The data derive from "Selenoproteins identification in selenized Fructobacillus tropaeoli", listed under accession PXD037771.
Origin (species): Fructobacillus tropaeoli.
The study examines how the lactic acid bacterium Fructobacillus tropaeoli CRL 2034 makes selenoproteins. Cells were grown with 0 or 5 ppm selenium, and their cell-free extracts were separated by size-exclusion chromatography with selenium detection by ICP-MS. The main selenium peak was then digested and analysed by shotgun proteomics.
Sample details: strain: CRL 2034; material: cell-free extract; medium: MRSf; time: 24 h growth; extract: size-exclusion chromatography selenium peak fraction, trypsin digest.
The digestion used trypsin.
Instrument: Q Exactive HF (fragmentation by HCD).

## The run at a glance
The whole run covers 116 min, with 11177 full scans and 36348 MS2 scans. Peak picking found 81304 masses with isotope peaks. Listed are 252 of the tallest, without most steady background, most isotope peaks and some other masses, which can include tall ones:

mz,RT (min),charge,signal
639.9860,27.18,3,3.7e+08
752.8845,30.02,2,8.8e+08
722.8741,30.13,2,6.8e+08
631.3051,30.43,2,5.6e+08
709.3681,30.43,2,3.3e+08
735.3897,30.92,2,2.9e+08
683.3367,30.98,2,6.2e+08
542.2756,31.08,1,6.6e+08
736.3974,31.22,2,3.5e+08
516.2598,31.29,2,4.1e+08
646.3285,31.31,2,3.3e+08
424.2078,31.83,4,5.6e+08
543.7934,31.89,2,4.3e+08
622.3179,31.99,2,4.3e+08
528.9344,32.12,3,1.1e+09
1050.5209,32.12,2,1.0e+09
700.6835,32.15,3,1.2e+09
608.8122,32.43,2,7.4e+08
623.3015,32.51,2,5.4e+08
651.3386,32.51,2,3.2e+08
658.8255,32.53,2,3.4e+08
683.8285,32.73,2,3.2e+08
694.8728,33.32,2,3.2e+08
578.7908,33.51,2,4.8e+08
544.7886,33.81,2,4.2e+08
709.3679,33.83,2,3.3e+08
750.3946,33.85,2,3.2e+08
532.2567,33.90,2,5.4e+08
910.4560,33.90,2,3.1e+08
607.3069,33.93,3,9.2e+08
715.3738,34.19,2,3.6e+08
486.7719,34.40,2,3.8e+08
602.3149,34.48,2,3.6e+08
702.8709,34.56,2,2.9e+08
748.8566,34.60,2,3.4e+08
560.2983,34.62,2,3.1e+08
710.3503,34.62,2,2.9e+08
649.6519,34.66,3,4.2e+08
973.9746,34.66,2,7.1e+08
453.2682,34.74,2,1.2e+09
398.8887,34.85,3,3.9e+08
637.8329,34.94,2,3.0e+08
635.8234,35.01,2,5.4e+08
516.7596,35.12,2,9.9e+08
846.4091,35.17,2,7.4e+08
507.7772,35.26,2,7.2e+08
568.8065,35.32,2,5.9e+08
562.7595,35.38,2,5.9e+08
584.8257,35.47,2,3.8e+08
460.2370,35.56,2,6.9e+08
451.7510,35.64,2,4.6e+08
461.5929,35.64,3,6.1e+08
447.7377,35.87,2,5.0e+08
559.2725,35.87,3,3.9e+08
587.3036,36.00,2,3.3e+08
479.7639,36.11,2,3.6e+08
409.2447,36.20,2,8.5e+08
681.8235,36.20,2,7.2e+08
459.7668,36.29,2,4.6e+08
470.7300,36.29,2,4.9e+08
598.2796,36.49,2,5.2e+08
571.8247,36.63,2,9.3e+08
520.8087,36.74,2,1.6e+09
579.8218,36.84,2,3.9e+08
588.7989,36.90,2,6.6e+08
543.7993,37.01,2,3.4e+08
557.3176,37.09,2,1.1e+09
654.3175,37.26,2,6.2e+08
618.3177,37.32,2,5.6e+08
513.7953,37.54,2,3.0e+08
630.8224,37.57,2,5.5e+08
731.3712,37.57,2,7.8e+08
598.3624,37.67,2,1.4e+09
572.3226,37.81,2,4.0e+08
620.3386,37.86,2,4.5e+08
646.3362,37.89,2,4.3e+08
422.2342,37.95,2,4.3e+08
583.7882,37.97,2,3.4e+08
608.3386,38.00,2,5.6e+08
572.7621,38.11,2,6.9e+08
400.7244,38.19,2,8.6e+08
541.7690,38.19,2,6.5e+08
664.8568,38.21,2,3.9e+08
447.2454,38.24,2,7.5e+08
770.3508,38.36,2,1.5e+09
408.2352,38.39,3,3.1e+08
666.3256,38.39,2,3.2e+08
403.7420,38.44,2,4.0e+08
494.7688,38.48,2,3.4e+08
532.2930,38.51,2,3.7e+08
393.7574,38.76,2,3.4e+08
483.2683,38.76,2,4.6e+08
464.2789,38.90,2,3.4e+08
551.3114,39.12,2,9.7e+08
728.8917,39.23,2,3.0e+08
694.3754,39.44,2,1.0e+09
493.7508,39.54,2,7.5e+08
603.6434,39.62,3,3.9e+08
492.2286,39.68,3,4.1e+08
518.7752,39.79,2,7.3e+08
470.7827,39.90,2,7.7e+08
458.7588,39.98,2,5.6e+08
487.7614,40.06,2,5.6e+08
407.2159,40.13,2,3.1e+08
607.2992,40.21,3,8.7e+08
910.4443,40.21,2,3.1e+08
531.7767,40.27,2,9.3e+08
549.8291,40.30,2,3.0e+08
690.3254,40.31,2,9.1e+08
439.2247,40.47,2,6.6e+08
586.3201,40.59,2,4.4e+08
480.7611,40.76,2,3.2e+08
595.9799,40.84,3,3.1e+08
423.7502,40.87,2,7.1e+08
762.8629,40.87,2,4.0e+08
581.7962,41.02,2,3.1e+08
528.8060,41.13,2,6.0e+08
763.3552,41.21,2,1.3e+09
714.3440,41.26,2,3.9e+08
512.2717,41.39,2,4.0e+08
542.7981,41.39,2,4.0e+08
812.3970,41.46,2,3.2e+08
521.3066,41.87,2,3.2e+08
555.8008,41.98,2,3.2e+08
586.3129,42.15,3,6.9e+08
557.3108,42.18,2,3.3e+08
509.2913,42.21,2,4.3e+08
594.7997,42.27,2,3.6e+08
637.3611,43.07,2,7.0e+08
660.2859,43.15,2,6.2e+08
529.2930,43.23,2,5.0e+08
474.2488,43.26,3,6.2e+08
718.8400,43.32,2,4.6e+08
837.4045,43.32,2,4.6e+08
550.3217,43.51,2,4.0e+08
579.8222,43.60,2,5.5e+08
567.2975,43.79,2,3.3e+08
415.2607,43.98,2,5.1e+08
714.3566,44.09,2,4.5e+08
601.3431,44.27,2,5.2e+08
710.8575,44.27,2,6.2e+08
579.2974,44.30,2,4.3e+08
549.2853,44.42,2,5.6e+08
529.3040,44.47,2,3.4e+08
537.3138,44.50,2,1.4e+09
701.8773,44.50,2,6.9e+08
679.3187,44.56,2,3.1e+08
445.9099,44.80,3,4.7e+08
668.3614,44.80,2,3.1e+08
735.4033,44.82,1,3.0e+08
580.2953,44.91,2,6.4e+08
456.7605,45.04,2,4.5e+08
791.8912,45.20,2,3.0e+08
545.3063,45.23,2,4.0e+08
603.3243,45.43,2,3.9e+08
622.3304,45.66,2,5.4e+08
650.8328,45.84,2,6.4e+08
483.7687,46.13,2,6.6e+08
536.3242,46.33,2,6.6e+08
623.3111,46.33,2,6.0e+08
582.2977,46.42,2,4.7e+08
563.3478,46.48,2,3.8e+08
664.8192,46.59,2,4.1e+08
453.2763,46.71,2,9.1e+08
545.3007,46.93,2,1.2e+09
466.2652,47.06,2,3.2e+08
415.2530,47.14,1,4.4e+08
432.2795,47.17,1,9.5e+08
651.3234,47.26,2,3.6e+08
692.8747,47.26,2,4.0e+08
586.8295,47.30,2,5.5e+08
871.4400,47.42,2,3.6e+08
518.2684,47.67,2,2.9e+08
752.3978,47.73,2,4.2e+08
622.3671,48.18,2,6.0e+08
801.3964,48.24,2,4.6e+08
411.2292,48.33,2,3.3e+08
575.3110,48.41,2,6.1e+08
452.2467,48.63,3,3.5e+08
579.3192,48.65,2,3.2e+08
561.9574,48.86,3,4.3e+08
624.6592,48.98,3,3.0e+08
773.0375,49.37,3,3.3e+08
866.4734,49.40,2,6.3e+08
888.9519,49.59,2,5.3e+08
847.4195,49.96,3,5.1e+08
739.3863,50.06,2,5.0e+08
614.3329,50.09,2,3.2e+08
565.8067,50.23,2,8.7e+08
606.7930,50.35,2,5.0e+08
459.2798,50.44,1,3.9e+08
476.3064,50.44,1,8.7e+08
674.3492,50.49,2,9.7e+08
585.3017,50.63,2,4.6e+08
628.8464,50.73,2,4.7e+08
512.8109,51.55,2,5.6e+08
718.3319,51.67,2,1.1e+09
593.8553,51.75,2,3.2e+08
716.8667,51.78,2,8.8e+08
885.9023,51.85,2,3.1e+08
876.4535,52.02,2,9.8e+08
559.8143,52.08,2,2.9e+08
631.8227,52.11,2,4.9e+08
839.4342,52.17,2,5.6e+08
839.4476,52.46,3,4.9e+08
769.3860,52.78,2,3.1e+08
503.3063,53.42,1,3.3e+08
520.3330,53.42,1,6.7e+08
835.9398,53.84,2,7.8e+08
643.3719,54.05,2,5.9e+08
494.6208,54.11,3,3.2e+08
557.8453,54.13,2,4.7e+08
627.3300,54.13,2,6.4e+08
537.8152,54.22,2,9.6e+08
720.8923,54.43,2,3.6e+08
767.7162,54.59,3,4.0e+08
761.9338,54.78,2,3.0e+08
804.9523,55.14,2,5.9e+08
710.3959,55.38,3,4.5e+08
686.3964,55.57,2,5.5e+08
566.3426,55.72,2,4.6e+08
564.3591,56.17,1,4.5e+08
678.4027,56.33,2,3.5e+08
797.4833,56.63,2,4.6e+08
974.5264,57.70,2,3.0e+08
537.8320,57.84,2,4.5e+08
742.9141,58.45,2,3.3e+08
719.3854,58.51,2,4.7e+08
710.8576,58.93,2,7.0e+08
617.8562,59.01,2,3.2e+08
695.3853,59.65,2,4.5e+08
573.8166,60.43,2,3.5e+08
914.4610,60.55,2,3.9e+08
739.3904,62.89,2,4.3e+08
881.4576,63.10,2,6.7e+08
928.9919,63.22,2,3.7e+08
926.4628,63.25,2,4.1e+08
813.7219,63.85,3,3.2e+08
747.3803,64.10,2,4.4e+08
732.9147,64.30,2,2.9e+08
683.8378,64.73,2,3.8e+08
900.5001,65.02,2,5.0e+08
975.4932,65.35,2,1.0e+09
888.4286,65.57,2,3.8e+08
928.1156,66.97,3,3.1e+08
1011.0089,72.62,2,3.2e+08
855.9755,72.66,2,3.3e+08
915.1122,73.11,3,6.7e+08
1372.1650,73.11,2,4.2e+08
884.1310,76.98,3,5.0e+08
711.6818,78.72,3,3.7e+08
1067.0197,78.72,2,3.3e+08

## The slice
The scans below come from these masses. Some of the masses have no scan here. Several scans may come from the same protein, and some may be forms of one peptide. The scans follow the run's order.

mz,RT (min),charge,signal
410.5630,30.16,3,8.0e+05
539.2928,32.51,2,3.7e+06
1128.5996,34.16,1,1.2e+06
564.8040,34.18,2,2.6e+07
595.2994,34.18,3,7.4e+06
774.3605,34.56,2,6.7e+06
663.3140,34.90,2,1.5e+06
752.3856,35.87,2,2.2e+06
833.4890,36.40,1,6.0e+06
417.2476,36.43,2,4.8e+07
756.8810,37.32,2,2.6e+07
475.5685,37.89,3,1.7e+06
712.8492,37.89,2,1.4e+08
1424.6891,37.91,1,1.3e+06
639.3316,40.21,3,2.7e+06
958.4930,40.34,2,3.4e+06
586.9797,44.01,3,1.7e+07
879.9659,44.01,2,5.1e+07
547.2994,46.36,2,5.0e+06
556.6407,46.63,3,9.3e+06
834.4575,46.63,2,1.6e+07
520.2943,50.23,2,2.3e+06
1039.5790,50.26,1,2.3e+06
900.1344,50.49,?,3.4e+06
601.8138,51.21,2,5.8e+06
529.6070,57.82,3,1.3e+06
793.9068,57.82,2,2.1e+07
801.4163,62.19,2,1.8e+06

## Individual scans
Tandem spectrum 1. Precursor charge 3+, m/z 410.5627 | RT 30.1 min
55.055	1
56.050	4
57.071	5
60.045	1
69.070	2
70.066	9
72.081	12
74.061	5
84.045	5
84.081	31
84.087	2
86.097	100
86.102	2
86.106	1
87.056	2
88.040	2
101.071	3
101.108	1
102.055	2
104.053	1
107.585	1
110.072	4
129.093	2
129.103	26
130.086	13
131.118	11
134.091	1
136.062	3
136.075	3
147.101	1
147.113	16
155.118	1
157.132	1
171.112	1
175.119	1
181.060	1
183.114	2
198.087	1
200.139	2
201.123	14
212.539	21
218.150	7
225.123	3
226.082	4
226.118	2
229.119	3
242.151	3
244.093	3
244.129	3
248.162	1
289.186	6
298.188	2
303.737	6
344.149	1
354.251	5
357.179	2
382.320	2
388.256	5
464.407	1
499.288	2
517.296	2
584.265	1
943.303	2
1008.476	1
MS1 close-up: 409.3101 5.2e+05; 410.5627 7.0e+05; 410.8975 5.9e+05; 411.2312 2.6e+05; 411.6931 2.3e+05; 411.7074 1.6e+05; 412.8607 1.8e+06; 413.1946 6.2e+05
Call: LQDIDKEVAAK (prob. 99%)
Protein: Extracellular matrix binding protein (FTRO_0010710, A0A3F3H5N4)
Labelled peaks: 147.113 [y1], 74.061 [y1++], 218.150 [y2], 289.186 [y3], 388.256 [y4], 517.296 [y5], 242.151 [b2], 357.179 [b3], 129.103 [y1-H2O], 130.086 [y1-NH3], 200.139 [y2-H2O], 201.123 [y2-NH3], 499.288 [y5-H2O], 225.123 [b2-NH3], 171.112 [int(VA)], 229.119 [int(DI)], 244.093 [int(QD)], 244.129 [int(DK)], 72.081 [imm V], 84.045 [imm E-H2O], 84.081 [imm K-NH3], 86.097 [imm L/I], 88.040 [imm D], 101.071 [imm Q], 101.108 [imm K], 102.055 [imm E]

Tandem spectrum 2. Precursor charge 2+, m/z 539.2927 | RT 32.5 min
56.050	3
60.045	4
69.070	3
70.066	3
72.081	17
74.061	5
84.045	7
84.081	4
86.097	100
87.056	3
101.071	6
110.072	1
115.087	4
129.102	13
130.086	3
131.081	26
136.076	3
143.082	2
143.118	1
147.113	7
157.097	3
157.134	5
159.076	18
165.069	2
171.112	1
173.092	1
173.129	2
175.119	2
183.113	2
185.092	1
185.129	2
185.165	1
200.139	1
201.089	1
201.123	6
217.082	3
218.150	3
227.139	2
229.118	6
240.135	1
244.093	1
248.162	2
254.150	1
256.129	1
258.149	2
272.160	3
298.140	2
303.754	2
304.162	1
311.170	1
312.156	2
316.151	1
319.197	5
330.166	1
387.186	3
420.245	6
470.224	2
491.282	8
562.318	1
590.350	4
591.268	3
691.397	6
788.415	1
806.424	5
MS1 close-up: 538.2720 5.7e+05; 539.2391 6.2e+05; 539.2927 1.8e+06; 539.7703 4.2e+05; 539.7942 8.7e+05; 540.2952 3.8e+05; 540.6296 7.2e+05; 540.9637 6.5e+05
Call: SAIDTVATTAK (prob. 99%)
Protein: Extracellular matrix binding protein (FTRO_0010710, A0A3F3H5N4)
Labelled peaks: 147.113 [y1], 218.150 [y2], 319.197 [y3], 420.245 [y4], 491.282 [y5], 590.350 [y6], 691.397 [y7], 806.424 [y8], 159.076 [b2], 272.160 [b3], 387.186 [b4], 129.102 [y1-H2O], 130.086 [y1-NH3], 200.139 [y2-H2O], 201.123 [y2-NH3], 788.415 [y8-H2O], 254.150 [b3-H2O], 470.224 [b5-H2O], 60.045 [a1], 131.081 [a2], 143.118 [int(VA-CO)], 157.134 [int(AI-CO)], 171.112 [int(VA)], 173.092 [int(AT)], 185.129 [int(AI)], 217.082 [int(DT)], 229.118 [int(ID)], 298.140 [int(DTV-H2O)], 312.156 [int(IDT-H2O)], 316.151 [int(DTV)], 330.166 [int(IDT)], 72.081 [imm V], 74.061 [imm T], 84.081 [imm K-NH3], 86.097 [imm L/I]

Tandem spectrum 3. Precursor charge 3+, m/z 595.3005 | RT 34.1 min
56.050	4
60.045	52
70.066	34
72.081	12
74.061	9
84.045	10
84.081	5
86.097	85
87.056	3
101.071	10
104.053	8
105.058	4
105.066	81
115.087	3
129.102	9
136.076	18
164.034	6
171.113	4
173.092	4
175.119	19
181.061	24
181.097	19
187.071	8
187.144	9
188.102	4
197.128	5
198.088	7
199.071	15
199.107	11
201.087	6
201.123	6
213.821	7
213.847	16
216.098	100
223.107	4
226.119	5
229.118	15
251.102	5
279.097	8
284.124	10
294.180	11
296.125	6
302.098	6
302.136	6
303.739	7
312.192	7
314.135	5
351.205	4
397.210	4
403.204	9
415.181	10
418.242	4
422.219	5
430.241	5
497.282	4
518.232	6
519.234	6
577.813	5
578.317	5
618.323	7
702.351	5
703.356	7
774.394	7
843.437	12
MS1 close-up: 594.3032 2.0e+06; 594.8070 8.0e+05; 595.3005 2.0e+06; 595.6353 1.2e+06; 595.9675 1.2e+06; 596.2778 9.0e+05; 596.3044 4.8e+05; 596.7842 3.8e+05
Call: SQIDADPTLPQAEKDR (prob. 90%)
Protein: Cell surface protein (FTRO_0010610, A0A3F3H5M1)
Labelled peaks: 175.119 [y1], 418.242 [y3], 618.323 [y5], 843.437 [y7], 422.219 [y7++], 577.813 [y10++], 216.098 [b2], 198.088 [b2-H2O], 199.071 [b2-NH3], 60.045 [a1], 188.102 [a2], 171.113 [int(PT-CO)], 173.092 [int(AE-CO)], 181.097 [int(PT-H2O)], 187.071 [int(DA)], 199.107 [int(PT)], 201.087 [int(AE)], 201.123 [int(ID-CO)], 226.119 [int(PQ)], 229.118 [int(ID)], 284.124 [int(ADP)], 294.180 [int(PTL-H2O)], 296.125 [int(DPT-H2O)], 302.098 [int(DAD)], 312.192 [int(PTL)], 314.135 [int(DPT)], 415.181 [int(IDAD)], 70.066 [imm P], 74.061 [imm T], 84.045 [imm E-H2O], 84.081 [imm K-NH3], 86.097 [imm L/I], 101.071 [imm Q], 578.317 [y10++ isotope]

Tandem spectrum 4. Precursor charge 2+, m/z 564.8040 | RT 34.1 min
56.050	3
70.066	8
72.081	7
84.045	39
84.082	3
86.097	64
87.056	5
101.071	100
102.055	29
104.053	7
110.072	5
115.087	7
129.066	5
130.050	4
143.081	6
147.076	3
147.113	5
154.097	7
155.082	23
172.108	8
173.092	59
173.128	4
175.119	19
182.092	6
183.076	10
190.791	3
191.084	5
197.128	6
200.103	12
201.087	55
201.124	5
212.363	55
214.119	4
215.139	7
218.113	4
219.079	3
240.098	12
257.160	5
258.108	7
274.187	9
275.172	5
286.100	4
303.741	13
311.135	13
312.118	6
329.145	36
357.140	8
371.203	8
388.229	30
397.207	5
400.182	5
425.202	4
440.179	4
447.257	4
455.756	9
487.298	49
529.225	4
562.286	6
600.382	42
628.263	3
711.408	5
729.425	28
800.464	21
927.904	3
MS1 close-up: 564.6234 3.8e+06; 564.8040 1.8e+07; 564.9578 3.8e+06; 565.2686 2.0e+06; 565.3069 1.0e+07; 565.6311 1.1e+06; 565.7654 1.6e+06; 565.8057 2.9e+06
Call: AEQAEIVNVR (prob. 99%)
Protein: Cell surface protein (FTRO_0010610, A0A3F3H5M1)
Labelled peaks: 175.119 [y1], 274.187 [y2], 388.229 [y3], 487.298 [y4], 600.382 [y5], 729.425 [y6], 800.464 [y7], 201.087 [b2], 329.145 [b3], 400.182 [b4], 529.225 [b5], 257.160 [y2-NH3], 371.203 [y3-NH3], 711.408 [y6-H2O], 455.756 [y8-H2O++], 183.076 [b2-H2O], 311.135 [b3-H2O], 312.118 [b3-NH3], 173.092 [a2], 172.108 [int(QA-CO)], 200.103 [int(QA)], 214.119 [int(VN)], 240.098 [int(EQ-H2O)], 258.108 [int(EQ)], 72.081 [imm V], 84.045 [imm E-H2O], 86.097 [imm L/I], 87.056 [imm N], 101.071 [imm Q], 102.055 [imm E]

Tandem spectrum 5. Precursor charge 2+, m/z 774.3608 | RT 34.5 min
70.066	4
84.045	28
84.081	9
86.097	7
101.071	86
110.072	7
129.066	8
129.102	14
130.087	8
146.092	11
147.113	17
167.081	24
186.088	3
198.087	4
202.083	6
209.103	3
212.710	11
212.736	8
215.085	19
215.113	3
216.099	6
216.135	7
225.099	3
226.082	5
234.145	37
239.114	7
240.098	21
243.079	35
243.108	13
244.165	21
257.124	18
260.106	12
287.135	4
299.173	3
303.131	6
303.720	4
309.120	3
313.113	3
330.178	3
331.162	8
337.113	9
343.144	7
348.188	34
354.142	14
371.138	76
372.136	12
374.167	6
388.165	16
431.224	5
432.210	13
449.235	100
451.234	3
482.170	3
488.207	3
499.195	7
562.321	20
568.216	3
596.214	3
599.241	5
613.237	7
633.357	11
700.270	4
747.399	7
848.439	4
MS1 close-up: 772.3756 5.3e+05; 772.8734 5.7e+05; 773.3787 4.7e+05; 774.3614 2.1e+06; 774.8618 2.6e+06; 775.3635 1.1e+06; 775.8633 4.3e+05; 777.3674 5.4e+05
Call: (-17.03)-QMQQNSTNAITNSK (prob. 99%)
Protein: Extracellular matrix binding protein (FTRO_0010710, A0A3F3H5N4)
Labelled peaks: 147.113 [y1], 234.145 [y2], 348.188 [y3], 449.235 [y4], 562.321 [y5], 633.357 [y6], 747.399 [y7], 848.439 [y8], 243.079 [b2], 371.138 [b3], 499.195 [b4], 613.237 [b5], 700.270 [b6], 129.102 [y1-H2O], 130.087 [y1-NH3], 216.135 [y2-H2O], 330.178 [y3-H2O], 331.162 [y3-NH3], 431.224 [y4-H2O], 432.210 [y4-NH3], 482.170 [b4-NH3], 596.214 [b5-NH3], 84.045 [a1], 215.085 [a2], 343.144 [a3], 186.088 [int(NA)], 198.087 [int(TN-H2O)], 202.083 [int(NS)], 215.113 [int(QN-CO)], 216.099 [int(TN)], 243.108 [int(QN)], 257.124 [int(QQ)], 260.106 [int(MQ)], 287.135 [int(TNA)], 299.173 [int(NAI)], 303.131 [int(NST)], 374.167 [int(STNA)], 388.165 [int(MQQ)], 84.081 [imm K-NH3], 86.097 [imm L/I], 101.071 [imm Q]

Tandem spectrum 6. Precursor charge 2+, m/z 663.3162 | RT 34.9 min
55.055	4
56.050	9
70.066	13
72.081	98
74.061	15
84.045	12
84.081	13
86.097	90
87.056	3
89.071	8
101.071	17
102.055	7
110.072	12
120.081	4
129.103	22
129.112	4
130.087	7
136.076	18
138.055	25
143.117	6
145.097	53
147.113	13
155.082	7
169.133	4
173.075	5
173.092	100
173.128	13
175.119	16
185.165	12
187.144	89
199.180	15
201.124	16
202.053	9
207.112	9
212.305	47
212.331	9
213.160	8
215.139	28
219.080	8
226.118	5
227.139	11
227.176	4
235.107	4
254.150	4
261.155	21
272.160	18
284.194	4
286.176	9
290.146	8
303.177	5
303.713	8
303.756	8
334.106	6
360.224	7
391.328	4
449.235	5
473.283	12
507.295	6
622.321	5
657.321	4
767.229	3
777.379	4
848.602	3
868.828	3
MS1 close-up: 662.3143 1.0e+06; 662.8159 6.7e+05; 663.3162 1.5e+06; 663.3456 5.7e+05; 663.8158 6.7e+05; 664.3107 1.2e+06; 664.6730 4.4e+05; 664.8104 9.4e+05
Call: TAVTTDDDFVNK (prob. 99%)
Protein: Extracellular matrix binding protein (FTRO_0010710, A0A3F3H5N4)
Labelled peaks: 147.113 [y1], 261.155 [y2], 360.224 [y3], 507.295 [y4], 622.321 [y5], 173.092 [b2], 272.160 [b3], 129.103 [y1-H2O], 130.087 [y1-NH3], 155.082 [b2-H2O], 254.150 [b3-H2O], 74.061 [a1], 145.097 [a2], 72.081 [imm V], 84.081 [imm K-NH3], 87.056 [imm N], 120.081 [imm F]

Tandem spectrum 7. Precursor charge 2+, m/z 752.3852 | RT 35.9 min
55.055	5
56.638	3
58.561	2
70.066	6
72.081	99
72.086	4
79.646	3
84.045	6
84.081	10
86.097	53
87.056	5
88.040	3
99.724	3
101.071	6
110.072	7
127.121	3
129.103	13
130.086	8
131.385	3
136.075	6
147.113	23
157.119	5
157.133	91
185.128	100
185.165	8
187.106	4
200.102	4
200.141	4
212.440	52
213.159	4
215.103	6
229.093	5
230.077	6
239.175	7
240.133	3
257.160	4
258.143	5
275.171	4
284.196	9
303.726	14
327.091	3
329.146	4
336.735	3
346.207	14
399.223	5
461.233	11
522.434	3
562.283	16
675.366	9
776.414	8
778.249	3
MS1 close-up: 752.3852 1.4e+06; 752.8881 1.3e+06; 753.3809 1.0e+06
Call: ALVDNNTTLTDAQK (prob. 99%)
Protein: Extracellular matrix binding protein (FTRO_0010710, A0A3F3H5N4)
Labelled peaks: 147.113 [y1], 275.171 [y2], 346.207 [y3], 461.233 [y4], 562.283 [y5], 675.366 [y6], 776.414 [y7], 185.128 [b2], 284.196 [b3], 399.223 [b4], 129.103 [y1-H2O], 130.086 [y1-NH3], 257.160 [y2-H2O], 258.143 [y2-NH3], 157.133 [a2], 185.165 [int(LV-CO)], 187.106 [int(VD-CO)], 200.102 [int(AQ)], 213.159 [int(LV)], 215.103 [int(VD)], 229.093 [int(NN)], 230.077 [int(DN)], 329.146 [int(VDN)], 72.081 [imm V], 84.045 [imm Q-NH3], 84.081 [imm K-NH3], 86.097 [imm L/I], 87.056 [imm N], 88.040 [imm D], 101.071 [imm Q]

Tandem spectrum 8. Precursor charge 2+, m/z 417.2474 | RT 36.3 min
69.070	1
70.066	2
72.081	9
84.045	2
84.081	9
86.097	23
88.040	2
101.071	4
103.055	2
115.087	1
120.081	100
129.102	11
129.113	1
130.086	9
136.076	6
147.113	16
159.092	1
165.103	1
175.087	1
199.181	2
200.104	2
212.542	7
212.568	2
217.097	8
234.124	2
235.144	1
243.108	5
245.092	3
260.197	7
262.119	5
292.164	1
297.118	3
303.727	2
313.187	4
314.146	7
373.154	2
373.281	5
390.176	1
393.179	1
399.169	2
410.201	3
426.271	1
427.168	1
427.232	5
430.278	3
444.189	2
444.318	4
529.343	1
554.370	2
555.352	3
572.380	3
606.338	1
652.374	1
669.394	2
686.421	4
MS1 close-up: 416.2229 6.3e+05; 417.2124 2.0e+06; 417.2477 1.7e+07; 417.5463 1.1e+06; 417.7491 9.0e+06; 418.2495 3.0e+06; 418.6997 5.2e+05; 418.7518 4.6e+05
Call: FNQALIK (prob. 99%)
Protein: Extracellular matrix binding protein (FTRO_0010710, A0A3F3H5N4)
Labelled peaks: 147.113 [y1], 260.197 [y2], 373.281 [y3], 444.318 [y4], 572.380 [y5], 686.421 [y6], 262.119 [b2], 390.176 [b3], 129.102 [y1-H2O], 130.086 [y1-NH3], 555.352 [y5-NH3], 669.394 [y6-NH3], 245.092 [b2-NH3], 373.154 [b3-NH3], 444.189 [b4-NH3], 234.124 [a2], 200.104 [int(QA)], 243.108 [int(NQ)], 313.187 [int(QAL)], 314.146 [int(NQA)], 426.271 [int(QALI)], 427.232 [int(NQAL)], 84.045 [imm Q-NH3], 84.081 [imm K-NH3], 86.097 [imm L/I], 101.071 [imm Q], 120.081 [imm F]

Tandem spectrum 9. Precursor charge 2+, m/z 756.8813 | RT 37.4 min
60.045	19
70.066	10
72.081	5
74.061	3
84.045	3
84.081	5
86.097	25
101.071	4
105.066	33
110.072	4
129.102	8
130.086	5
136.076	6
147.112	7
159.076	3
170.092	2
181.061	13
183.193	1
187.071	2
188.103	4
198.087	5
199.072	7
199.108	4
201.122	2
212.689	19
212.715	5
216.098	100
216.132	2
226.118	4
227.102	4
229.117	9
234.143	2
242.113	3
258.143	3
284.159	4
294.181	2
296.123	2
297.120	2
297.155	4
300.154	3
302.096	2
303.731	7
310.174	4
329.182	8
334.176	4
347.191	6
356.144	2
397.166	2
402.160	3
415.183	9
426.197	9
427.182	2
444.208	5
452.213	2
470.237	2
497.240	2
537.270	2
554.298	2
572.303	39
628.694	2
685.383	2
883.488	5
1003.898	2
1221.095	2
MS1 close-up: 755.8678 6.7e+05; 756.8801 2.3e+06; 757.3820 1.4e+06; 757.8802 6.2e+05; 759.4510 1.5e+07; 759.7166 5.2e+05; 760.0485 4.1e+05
Against scan 3, this peptide measures about 271.13 Da lighter. Recurring here: that scan's b2. Shifted by that mass: that scan's y3 to 147.112 (y1 here), y5 to 347.191 (y3 here), y7 to 572.303 (y5 here).
Call: SQIDADPTLPQAEK (prob. 99%)
Protein: Cell surface protein (FTRO_0010610, A0A3F3H5M1)
Labelled peaks: 147.112 [y1], 347.191 [y3], 572.303 [y5], 685.383 [y6], 883.488 [y8], 216.098 [b2], 329.182 [b3], 444.208 [b4], 129.102 [y1-H2O], 130.086 [y1-NH3], 258.143 [y2-H2O], 554.298 [y5-H2O], 198.087 [b2-H2O], 199.072 [b2-NH3], 426.197 [b4-H2O], 427.182 [b4-NH3], 60.045 [a1], 188.103 [a2], 159.076 [int(DA-CO)], 187.071 [int(DA)], 199.108 [int(PT)], 201.122 [int(ID-CO)], 226.118 [int(PQ)], 229.117 [int(ID)], 297.155 [int(PQA)], 300.154 [int(IDA)], 302.096 [int(DAD)], 415.183 [int(IDAD)], 70.066 [imm P], 74.061 [imm T], 84.045 [imm E-H2O], 84.081 [imm K-NH3], 86.097 [imm L/I], 101.071 [imm Q]

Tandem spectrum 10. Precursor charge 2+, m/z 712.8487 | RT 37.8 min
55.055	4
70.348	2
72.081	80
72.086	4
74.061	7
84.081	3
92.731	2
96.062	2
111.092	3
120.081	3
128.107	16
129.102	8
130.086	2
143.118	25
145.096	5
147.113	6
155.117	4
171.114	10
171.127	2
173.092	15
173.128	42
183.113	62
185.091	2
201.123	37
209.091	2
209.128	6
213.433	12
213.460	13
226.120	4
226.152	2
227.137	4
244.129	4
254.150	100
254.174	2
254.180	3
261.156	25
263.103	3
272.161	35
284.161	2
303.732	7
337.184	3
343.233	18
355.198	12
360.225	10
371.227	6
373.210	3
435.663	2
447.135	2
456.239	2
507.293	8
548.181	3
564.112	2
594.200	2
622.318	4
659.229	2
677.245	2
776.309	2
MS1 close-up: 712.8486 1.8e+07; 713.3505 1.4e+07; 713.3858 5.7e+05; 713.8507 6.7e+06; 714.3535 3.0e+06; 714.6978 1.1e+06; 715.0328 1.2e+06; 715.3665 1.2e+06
Against scan 6, this peptide measures about 99.07 Da heavier. The peaks in common include that scan's y1, y2, y3, y4 and y5. Shifted by that mass: that scan's b2 to 272.161 (b3 here), b3 to 371.227 (b4 here).
Call: VTAVTTDDDFVNK (prob. 99%)
Protein: Extracellular matrix binding protein (FTRO_0010710, A0A3F3H5N4)
Labelled peaks: 147.113 [y1], 261.156 [y2], 360.225 [y3], 507.293 [y4], 622.318 [y5], 201.123 [b2], 272.161 [b3], 371.227 [b4], 129.102 [y1-H2O], 130.086 [y1-NH3], 244.129 [y2-NH3], 183.113 [b2-H2O], 254.150 [b3-H2O], 173.128 [a2], 343.233 [a4], 143.118 [int(AV-CO)], 145.096 [int(TA-CO)], 171.114 [int(AV)], 173.092 [int(TA)], 263.103 [int(DF)], 373.210 [int(TAVT)], 447.135 [int(TDDD)], 72.081 [imm V], 74.061 [imm T], 84.081 [imm K-NH3], 120.081 [imm F]

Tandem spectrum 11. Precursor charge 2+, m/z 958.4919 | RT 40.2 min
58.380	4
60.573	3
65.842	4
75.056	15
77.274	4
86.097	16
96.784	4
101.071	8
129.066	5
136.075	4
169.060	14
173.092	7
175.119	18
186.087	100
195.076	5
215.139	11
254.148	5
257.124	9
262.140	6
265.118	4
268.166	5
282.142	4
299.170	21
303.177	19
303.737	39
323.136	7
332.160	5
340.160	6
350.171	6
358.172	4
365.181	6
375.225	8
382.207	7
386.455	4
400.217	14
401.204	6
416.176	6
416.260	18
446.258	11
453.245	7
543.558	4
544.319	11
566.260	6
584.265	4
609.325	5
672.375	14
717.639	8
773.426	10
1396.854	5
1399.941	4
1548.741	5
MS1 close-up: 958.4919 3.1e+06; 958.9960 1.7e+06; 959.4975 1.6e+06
Call: GQITADQQTSLTQQLQR (prob. 99%)
Protein: Cell surface protein (FTRO_0010610, A0A3F3H5M1)
Labelled peaks: 175.119 [y1], 303.177 [y2], 416.260 [y3], 544.319 [y4], 672.375 [y5], 773.426 [y6], 186.087 [b2], 299.170 [b3], 400.217 [b4], 169.060 [b2-NH3], 282.142 [b3-NH3], 382.207 [b4-H2O], 453.245 [b5-H2O], 173.092 [int(TA)], 215.139 [int(IT)], 257.124 [int(QQ)], 340.160 [int(QQT-H2O)], 358.172 [int(QQT)], 401.204 [int(ITAD)], 416.176 [int(TADQ)], 86.097 [imm L/I], 101.071 [imm Q]

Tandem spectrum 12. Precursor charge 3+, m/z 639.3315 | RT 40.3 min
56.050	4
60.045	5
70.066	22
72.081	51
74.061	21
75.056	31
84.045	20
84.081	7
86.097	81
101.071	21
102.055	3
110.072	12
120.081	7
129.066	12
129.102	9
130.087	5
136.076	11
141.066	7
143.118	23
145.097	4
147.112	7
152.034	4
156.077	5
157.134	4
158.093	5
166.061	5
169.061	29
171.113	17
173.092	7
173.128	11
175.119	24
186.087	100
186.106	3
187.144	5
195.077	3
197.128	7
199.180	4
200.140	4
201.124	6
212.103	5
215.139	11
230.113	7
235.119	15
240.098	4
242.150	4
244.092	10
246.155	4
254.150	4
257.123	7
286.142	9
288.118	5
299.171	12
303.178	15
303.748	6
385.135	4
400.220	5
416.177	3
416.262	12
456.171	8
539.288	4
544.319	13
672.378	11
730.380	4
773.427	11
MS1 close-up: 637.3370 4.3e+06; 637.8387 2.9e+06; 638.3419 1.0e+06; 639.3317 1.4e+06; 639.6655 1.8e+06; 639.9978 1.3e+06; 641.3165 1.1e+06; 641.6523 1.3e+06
Same neutral mass as scan 11, at another charge and at about the same time. The peaks in common include scan 11's b3, b4, y1, y2, y3, y4, y5 and y6.
Call: GQITADQQTSLTQQLQR (prob. 99%)
Protein: Cell surface protein (FTRO_0010610, A0A3F3H5M1)
Labelled peaks: 175.119 [y1], 303.178 [y2], 416.262 [y3], 544.319 [y4], 672.378 [y5], 773.427 [y6], 186.087 [b2], 299.171 [b3], 400.220 [b4], 169.061 [b2-NH3], 158.093 [a2], 288.118 [int(TAD)], 416.177 [int(TADQ)], 60.045 [imm S], 74.061 [imm T], 84.045 [imm Q-NH3], 86.097 [imm L/I], 101.071 [imm Q]

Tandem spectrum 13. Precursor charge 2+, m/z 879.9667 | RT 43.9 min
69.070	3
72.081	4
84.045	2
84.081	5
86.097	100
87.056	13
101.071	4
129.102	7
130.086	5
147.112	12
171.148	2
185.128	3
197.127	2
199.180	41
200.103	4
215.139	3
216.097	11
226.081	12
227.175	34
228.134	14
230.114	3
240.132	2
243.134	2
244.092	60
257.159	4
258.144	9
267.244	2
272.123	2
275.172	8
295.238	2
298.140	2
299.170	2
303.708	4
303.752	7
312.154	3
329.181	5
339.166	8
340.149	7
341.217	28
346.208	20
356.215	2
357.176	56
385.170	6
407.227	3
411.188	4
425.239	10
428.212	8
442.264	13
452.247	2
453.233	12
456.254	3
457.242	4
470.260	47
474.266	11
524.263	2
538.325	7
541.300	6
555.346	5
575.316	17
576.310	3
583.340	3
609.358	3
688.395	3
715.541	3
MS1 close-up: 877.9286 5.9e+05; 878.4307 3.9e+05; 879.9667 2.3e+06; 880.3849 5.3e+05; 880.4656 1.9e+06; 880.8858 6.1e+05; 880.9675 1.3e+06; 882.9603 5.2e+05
Call: ILNEIANDSTLTQAQK (prob. 99%)
Protein: Extracellular matrix binding protein (FTRO_0010710, A0A3F3H5N4)
Labelled peaks: 147.112 [y1], 275.172 [y2], 346.208 [y3], 474.266 [y4], 575.316 [y5], 688.395 [y6], 227.175 [b2], 341.217 [b3], 470.260 [b4], 583.340 [b5], 129.102 [y1-H2O], 130.086 [y1-NH3], 257.159 [y2-H2O], 258.144 [y2-NH3], 329.181 [y3-NH3], 456.254 [y4-H2O], 457.242 [y4-NH3], 452.247 [b4-H2O], 453.233 [b4-NH3], 199.180 [a2], 442.264 [a4], 555.346 [a5], 185.128 [int(IA)], 197.127 [int(TL-H2O)], 200.103 [int(QA)], 215.139 [int(TL)], 216.097 [int(NE-CO)], 226.081 [int(NE-H2O)], 228.134 [int(LN)], 230.114 [int(TQ)], 243.134 [int(EI)], 244.092 [int(NE)], 299.170 [int(IAN)], 339.166 [int(LNE-H2O)], 357.176 [int(LNE)], 428.212 [int(NEIA)], 84.045 [imm E-H2O], 84.081 [imm K-NH3], 86.097 [imm L/I], 87.056 [imm N], 101.071 [imm Q]

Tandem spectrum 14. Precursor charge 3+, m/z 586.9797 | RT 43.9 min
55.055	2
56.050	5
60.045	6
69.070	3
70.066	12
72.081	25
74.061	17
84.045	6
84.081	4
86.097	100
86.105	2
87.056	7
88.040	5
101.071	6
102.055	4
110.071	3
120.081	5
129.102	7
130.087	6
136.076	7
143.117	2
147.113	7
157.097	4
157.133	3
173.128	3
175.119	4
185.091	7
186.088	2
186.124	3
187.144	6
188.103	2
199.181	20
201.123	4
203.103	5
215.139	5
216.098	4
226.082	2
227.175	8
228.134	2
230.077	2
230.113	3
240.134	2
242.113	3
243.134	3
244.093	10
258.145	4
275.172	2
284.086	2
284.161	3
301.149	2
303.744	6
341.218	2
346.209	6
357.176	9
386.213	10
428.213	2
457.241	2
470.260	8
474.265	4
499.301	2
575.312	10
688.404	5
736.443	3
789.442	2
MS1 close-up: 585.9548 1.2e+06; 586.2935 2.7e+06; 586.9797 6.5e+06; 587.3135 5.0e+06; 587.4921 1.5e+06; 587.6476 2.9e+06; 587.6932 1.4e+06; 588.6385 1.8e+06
The same neutral mass as scan 13, at another charge and at about the same time. Shared peaks include that scan's b3, b4, y1, y2, y3, y4, y5 and y6.
Call: ILNEIANDSTLTQAQK (prob. 99%)
Protein: Extracellular matrix binding protein (FTRO_0010710, A0A3F3H5N4)
Labelled peaks: 147.113 [y1], 74.061 [y1++], 275.172 [y2], 346.209 [y3], 474.265 [y4], 575.312 [y5], 688.404 [y6], 789.442 [y7], 227.175 [b2], 341.218 [b3], 470.260 [b4], 129.102 [y1-H2O], 130.087 [y1-NH3], 258.145 [y2-NH3], 457.241 [y4-NH3], 199.181 [a2], 186.088 [int(AN)], 187.144 [int(TL-CO)], 215.139 [int(TL)], 216.098 [int(NE-CO)], 226.082 [int(NE-H2O)], 228.134 [int(LN)], 230.077 [int(ND)], 230.113 [int(TQ)], 243.134 [int(EI)], 244.093 [int(NE)], 301.149 [int(TQA)], 357.176 [int(LNE)], 428.213 [int(NEIA)], 60.045 [imm S], 84.045 [imm E-H2O], 84.081 [imm K-NH3], 86.097 [imm L/I], 87.056 [imm N], 88.040 [imm D], 101.071 [imm Q], 102.055 [imm E]

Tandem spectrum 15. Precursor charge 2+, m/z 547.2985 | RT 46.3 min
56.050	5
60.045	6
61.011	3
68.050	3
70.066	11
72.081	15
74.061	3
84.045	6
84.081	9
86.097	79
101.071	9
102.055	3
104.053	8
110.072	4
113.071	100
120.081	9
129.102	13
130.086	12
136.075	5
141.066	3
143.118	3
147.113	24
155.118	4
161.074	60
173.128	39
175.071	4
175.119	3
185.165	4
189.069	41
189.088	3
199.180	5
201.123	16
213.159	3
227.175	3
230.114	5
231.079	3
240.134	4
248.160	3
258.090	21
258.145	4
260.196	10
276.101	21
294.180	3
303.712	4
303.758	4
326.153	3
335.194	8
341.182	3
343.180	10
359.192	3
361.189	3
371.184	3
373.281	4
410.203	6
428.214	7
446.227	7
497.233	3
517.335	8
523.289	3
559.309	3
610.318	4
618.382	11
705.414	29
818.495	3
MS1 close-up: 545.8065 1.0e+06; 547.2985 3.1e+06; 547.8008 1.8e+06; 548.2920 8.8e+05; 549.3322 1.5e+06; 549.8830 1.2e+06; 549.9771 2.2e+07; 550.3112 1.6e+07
Call: GMSLSTGSLIK (prob. 99%)
Protein: Cobalt ABC transporter permease CbiQ (FTRO_0050510, A0A3F3H9U4)
Labelled peaks: 147.113 [y1], 260.196 [y2], 373.281 [y3], 517.335 [y5], 618.382 [y6], 705.414 [y7], 818.495 [y8], 189.069 [b2], 276.101 [b3], 129.102 [y1-H2O], 130.086 [y1-NH3], 258.090 [b3-H2O], 161.074 [a2], 173.128 [int(SL-CO)], 189.088 [int(ST)], 199.180 [int(LI-CO)], 201.123 [int(SL)], 227.175 [int(LI)], 240.134 [int(GSL-H2O)], 258.145 [int(GSL)], 359.192 [int(LSTG)], 60.045 [imm S], 74.061 [imm T], 84.081 [imm K-NH3], 86.097 [imm L/I], 104.053 [imm M]

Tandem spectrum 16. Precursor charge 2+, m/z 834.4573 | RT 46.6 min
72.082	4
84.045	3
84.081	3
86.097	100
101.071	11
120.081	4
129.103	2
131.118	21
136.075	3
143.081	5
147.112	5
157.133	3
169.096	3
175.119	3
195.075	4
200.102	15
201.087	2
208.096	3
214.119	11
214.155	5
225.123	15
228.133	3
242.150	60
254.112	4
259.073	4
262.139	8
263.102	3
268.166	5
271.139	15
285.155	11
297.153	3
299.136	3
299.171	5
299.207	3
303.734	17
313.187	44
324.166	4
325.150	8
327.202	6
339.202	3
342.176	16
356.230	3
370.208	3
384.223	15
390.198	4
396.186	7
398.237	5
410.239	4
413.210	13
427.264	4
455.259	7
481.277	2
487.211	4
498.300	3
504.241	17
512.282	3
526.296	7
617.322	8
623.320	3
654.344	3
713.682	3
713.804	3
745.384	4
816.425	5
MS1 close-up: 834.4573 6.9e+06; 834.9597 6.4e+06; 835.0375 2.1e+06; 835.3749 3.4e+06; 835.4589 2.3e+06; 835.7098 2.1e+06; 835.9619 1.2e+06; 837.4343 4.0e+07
Call: IQAAAAQVVAQINQDK (prob. 99%)
Protein: Cell surface protein (FTRO_0010610, A0A3F3H5M1)
Labelled peaks: 147.112 [y1], 262.139 [y2], 390.198 [y3], 504.241 [y4], 617.322 [y5], 745.384 [y6], 816.425 [y7], 242.150 [b2], 313.187 [b3], 384.223 [b4], 455.259 [b5], 526.296 [b6], 129.103 [y1-H2O], 487.211 [y4-NH3], 225.123 [b2-NH3], 214.155 [a2], 356.230 [a4], 427.264 [a5], 498.300 [a6], 143.081 [int(AA)], 200.102 [int(QA)], 214.119 [int(AAA)], 228.133 [int(QV)], 271.139 [int(QAA)], 285.155 [int(AAAA)], 299.171 [int(AQV)], 327.202 [int(QVV)], 342.176 [int(QAAA)], 370.208 [int(AAQV)], 398.237 [int(AQVV)], 72.082 [imm V], 84.045 [imm Q-NH3], 84.081 [imm K-NH3], 86.097 [imm L/I], 101.071 [imm Q]

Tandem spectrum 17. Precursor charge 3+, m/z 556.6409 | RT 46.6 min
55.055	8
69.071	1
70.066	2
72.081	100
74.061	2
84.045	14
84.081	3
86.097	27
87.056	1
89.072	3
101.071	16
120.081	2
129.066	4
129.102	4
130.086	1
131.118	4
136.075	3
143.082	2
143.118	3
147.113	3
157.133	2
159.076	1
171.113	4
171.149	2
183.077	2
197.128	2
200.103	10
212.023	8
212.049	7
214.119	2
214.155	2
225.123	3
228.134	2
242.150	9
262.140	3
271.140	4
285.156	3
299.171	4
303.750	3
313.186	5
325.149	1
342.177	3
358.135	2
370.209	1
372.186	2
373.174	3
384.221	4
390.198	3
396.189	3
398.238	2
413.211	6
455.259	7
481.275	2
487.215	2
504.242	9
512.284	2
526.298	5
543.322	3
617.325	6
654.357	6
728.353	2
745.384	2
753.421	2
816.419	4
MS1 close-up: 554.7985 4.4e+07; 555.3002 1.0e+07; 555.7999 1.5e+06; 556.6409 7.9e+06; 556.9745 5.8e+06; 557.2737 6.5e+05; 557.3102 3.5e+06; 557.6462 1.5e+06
Same neutral mass as scan 16, at another charge and at about the same time. Shared peaks include scan 16's b6, y1, y2, y3, y4, y5, y6 and y7.
Call: IQAAAAQVVAQINQDK (prob. 99%)
Protein: Cell surface protein (FTRO_0010610, A0A3F3H5M1)
Labelled peaks: 147.113 [y1], 74.061 [y1++], 262.140 [y2], 390.198 [y3], 504.242 [y4], 617.325 [y5], 745.384 [y6], 816.419 [y7], 242.150 [b2], 313.186 [b3], 384.221 [b4], 455.259 [b5], 526.298 [b6], 654.357 [b7], 753.421 [b8], 129.102 [y1-H2O], 130.086 [y1-NH3], 372.186 [y3-H2O], 373.174 [y3-NH3], 487.215 [y4-NH3], 728.353 [y6-NH3], 225.123 [b2-NH3], 214.155 [a2], 143.082 [int(AA)], 143.118 [int(VA-CO)], 171.113 [int(VA)], 200.103 [int(QA)], 214.119 [int(AAA)], 228.134 [int(QV)], 271.140 [int(QAA)], 285.156 [int(AAAA)], 299.171 [int(AQV)], 342.177 [int(QAAA)], 358.135 [int(NQD)], 370.209 [int(AAQV)], 398.238 [int(AQVV)], 72.081 [imm V], 84.045 [imm Q-NH3], 84.081 [imm K-NH3], 86.097 [imm L/I], 87.056 [imm N], 101.071 [imm Q]

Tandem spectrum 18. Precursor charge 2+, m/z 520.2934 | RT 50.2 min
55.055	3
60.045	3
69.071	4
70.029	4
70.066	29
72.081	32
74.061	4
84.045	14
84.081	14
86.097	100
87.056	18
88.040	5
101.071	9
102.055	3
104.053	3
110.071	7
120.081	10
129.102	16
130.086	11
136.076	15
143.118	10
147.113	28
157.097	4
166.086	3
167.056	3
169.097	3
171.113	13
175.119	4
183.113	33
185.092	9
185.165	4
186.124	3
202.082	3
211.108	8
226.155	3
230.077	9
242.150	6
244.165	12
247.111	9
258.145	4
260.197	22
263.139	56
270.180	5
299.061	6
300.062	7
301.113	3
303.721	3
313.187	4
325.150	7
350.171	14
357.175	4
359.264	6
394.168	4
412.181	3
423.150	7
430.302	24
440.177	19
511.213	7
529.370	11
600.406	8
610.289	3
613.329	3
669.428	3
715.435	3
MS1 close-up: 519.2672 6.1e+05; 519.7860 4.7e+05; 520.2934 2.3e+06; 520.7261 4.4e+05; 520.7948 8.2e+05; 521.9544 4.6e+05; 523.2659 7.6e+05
Call: (-17.03)-QVNDAVAVIK (prob. 99%)
Protein: Extracellular matrix binding protein (FTRO_0010710, A0A3F3H5N4)
Labelled peaks: 147.113 [y1], 260.197 [y2], 359.264 [y3], 430.302 [y4], 529.370 [y5], 600.406 [y6], 715.435 [y7], 211.108 [b2], 325.150 [b3], 440.177 [b4], 511.213 [b5], 129.102 [y1-H2O], 130.086 [y1-NH3], 423.150 [b4-NH3], 84.045 [a1], 183.113 [a2], 412.181 [a4], 143.118 [int(AV-CO)], 171.113 [int(AV)], 202.082 [int(ND-CO)], 230.077 [int(ND)], 242.150 [int(AVA)], 270.180 [int(VAV)], 301.113 [int(NDA)], 357.175 [int(DAVA)], 72.081 [imm V], 84.081 [imm K-NH3], 86.097 [imm L/I], 87.056 [imm N], 88.040 [imm D], 101.071 [imm Q]

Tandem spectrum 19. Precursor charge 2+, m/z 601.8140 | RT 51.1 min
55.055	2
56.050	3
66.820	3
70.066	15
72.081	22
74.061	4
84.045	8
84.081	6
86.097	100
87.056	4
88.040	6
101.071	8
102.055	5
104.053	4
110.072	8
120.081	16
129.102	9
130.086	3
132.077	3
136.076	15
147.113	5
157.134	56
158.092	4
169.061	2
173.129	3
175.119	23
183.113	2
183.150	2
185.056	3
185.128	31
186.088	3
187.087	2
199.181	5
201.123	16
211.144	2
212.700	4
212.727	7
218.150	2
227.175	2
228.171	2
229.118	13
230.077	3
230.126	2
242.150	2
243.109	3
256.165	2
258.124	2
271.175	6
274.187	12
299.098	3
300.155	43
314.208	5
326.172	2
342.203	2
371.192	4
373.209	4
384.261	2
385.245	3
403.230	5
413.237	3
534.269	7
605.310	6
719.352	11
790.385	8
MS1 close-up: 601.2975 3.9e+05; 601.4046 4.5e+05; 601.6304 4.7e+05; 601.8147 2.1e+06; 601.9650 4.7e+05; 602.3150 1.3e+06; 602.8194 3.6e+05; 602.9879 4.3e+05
Call: ALDLANAMEVR (prob. 99%)
Protein: Cobalt ABC transporter permease CbiQ (FTRO_0050510, A0A3F3H9U4)
Labelled peaks: 175.119 [y1], 274.187 [y2], 403.230 [y3], 534.269 [y4], 605.310 [y5], 719.352 [y6], 790.385 [y7], 185.128 [b2], 300.155 [b3], 413.237 [b4], 158.092 [y1-NH3], 157.134 [a2], 385.245 [a4], 186.088 [int(AN)], 201.123 [int(LD-CO)], 229.118 [int(LD)], 342.203 [int(LDL)], 72.081 [imm V], 84.045 [imm E-H2O], 86.097 [imm L/I], 87.056 [imm N], 88.040 [imm D], 102.055 [imm E], 104.053 [imm M]

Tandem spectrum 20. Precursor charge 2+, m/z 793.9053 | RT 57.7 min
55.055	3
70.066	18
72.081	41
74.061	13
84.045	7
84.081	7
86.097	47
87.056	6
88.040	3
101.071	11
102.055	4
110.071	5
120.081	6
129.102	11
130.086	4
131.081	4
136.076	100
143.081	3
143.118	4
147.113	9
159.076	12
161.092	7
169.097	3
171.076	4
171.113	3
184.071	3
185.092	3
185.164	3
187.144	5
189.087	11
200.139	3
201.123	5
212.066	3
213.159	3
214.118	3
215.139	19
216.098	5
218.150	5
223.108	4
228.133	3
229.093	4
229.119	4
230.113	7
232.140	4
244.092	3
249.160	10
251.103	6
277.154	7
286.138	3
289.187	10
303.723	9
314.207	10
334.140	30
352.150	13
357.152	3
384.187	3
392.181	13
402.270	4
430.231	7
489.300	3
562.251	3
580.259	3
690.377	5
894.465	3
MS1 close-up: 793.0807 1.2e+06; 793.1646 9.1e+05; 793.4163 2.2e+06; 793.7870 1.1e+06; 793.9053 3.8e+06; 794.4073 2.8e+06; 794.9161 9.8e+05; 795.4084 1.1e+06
Call: TSYLDLGFSNSLAAK (prob. 99%)
Protein: Extracellular matrix binding protein (FTRO_0010710, A0A3F3H5N4)
Labelled peaks: 147.113 [y1], 218.150 [y2], 289.187 [y3], 402.270 [y4], 489.300 [y5], 690.377 [y7], 894.465 [y9], 189.087 [b2], 352.150 [b3], 580.259 [b5], 129.102 [y1-H2O], 130.086 [y1-NH3], 200.139 [y2-H2O], 201.123 [y2-NH3], 171.076 [b2-H2O], 334.140 [b3-H2O], 562.251 [b5-H2O], 74.061 [a1], 161.092 [a2], 143.081 [int(AA)], 143.118 [int(LG-CO)], 171.113 [int(LG)], 223.108 [int(SY-CO)], 229.119 [int(LD)], 249.160 [int(YL-CO)], 251.103 [int(SY)], 277.154 [int(YL)], 286.138 [int(DLG)], 392.181 [int(YLD)], 84.081 [imm K-NH3], 86.097 [imm L/I], 87.056 [imm N], 88.040 [imm D], 120.081 [imm F], 136.076 [imm Y]

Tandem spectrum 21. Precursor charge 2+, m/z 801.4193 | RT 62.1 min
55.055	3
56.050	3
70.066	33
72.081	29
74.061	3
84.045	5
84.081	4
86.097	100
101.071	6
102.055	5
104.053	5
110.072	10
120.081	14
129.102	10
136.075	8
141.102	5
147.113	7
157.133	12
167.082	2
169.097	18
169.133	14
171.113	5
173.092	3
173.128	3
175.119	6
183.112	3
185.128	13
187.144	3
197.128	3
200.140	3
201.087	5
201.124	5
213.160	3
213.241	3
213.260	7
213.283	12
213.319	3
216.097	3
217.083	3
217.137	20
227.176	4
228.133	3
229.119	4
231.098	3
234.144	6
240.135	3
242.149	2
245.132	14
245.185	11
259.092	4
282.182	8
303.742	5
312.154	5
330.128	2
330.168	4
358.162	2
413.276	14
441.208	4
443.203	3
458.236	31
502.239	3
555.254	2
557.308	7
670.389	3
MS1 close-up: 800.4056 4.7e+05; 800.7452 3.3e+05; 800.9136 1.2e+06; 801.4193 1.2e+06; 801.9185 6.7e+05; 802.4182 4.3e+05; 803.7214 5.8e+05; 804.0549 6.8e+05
Call: none found

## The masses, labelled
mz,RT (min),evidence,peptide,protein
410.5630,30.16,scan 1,LQDIDKEVAAK,Extracellular matrix binding protein (A0A3F3H5N4)
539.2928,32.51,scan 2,SAIDTVATTAK,Extracellular matrix binding protein (A0A3F3H5N4)
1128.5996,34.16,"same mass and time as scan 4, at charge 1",AEQAEIVNVR,Cell surface protein (A0A3F3H5M1)
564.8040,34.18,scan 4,AEQAEIVNVR,Cell surface protein (A0A3F3H5M1)
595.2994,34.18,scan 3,SQIDADPTLPQAEKDR,Cell surface protein (A0A3F3H5M1)
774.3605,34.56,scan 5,(-17.03)-QMQQNSTNAITNSK,Extracellular matrix binding protein (A0A3F3H5N4)
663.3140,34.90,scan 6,TAVTTDDDFVNK,Extracellular matrix binding protein (A0A3F3H5N4)
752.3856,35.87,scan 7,ALVDNNTTLTDAQK,Extracellular matrix binding protein (A0A3F3H5N4)
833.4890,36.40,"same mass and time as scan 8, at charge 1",FNQALIK,Extracellular matrix binding protein (A0A3F3H5N4)
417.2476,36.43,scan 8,FNQALIK,Extracellular matrix binding protein (A0A3F3H5N4)
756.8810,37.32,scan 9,SQIDADPTLPQAEK,Cell surface protein (A0A3F3H5M1)
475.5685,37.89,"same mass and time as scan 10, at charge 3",VTAVTTDDDFVNK,Extracellular matrix binding protein (A0A3F3H5N4)
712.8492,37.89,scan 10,VTAVTTDDDFVNK,Extracellular matrix binding protein (A0A3F3H5N4)
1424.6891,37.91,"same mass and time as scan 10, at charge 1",VTAVTTDDDFVNK,Extracellular matrix binding protein (A0A3F3H5N4)
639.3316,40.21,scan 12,GQITADQQTSLTQQLQR,Cell surface protein (A0A3F3H5M1)
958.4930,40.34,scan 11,GQITADQQTSLTQQLQR,Cell surface protein (A0A3F3H5M1)
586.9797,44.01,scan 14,ILNEIANDSTLTQAQK,Extracellular matrix binding protein (A0A3F3H5N4)
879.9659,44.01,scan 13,ILNEIANDSTLTQAQK,Extracellular matrix binding protein (A0A3F3H5N4)
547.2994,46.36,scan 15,GMSLSTGSLIK,Cobalt ABC transporter permease CbiQ (A0A3F3H9U4)
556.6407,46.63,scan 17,IQAAAAQVVAQINQDK,Cell surface protein (A0A3F3H5M1)
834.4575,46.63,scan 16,IQAAAAQVVAQINQDK,Cell surface protein (A0A3F3H5M1)
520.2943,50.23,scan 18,(-17.03)-QVNDAVAVIK,Extracellular matrix binding protein (A0A3F3H5N4)
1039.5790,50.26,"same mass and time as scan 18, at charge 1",(-17.03)-QVNDAVAVIK,Extracellular matrix binding protein (A0A3F3H5N4)
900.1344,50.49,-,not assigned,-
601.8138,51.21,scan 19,ALDLANAMEVR,Cobalt ABC transporter permease CbiQ (A0A3F3H9U4)
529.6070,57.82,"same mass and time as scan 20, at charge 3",TSYLDLGFSNSLAAK,Extracellular matrix binding protein (A0A3F3H5N4)
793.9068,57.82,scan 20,TSYLDLGFSNSLAAK,Extracellular matrix binding protein (A0A3F3H5N4)
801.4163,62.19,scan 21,not assigned,-

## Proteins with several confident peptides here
- Scans 1, 2, 5, 6, 7, 8, 10, 13, 14, 18 and 20: 10 peptides of Extracellular matrix binding protein (FTRO_0010710, A0A3F3H5N4). These scans cover residues 40-54, 142-162, 175-198, 226-241, 247-256, 311-324 and 329-339 of its 507 residues.
- Scans 3, 4, 9, 11, 12, 16 and 17: 5 peptides of Cell surface protein (FTRO_0010610, A0A3F3H5M1). These scans cover residues 142-157, 235-251, 319-328 and 377-392 of its 765 residues.
- Scans 15 and 19: 2 peptides of Cobalt ABC transporter permease CbiQ (FTRO_0050510, A0A3F3H9U4). These scans cover residues 185-195 and 215-225 of its 266 residues.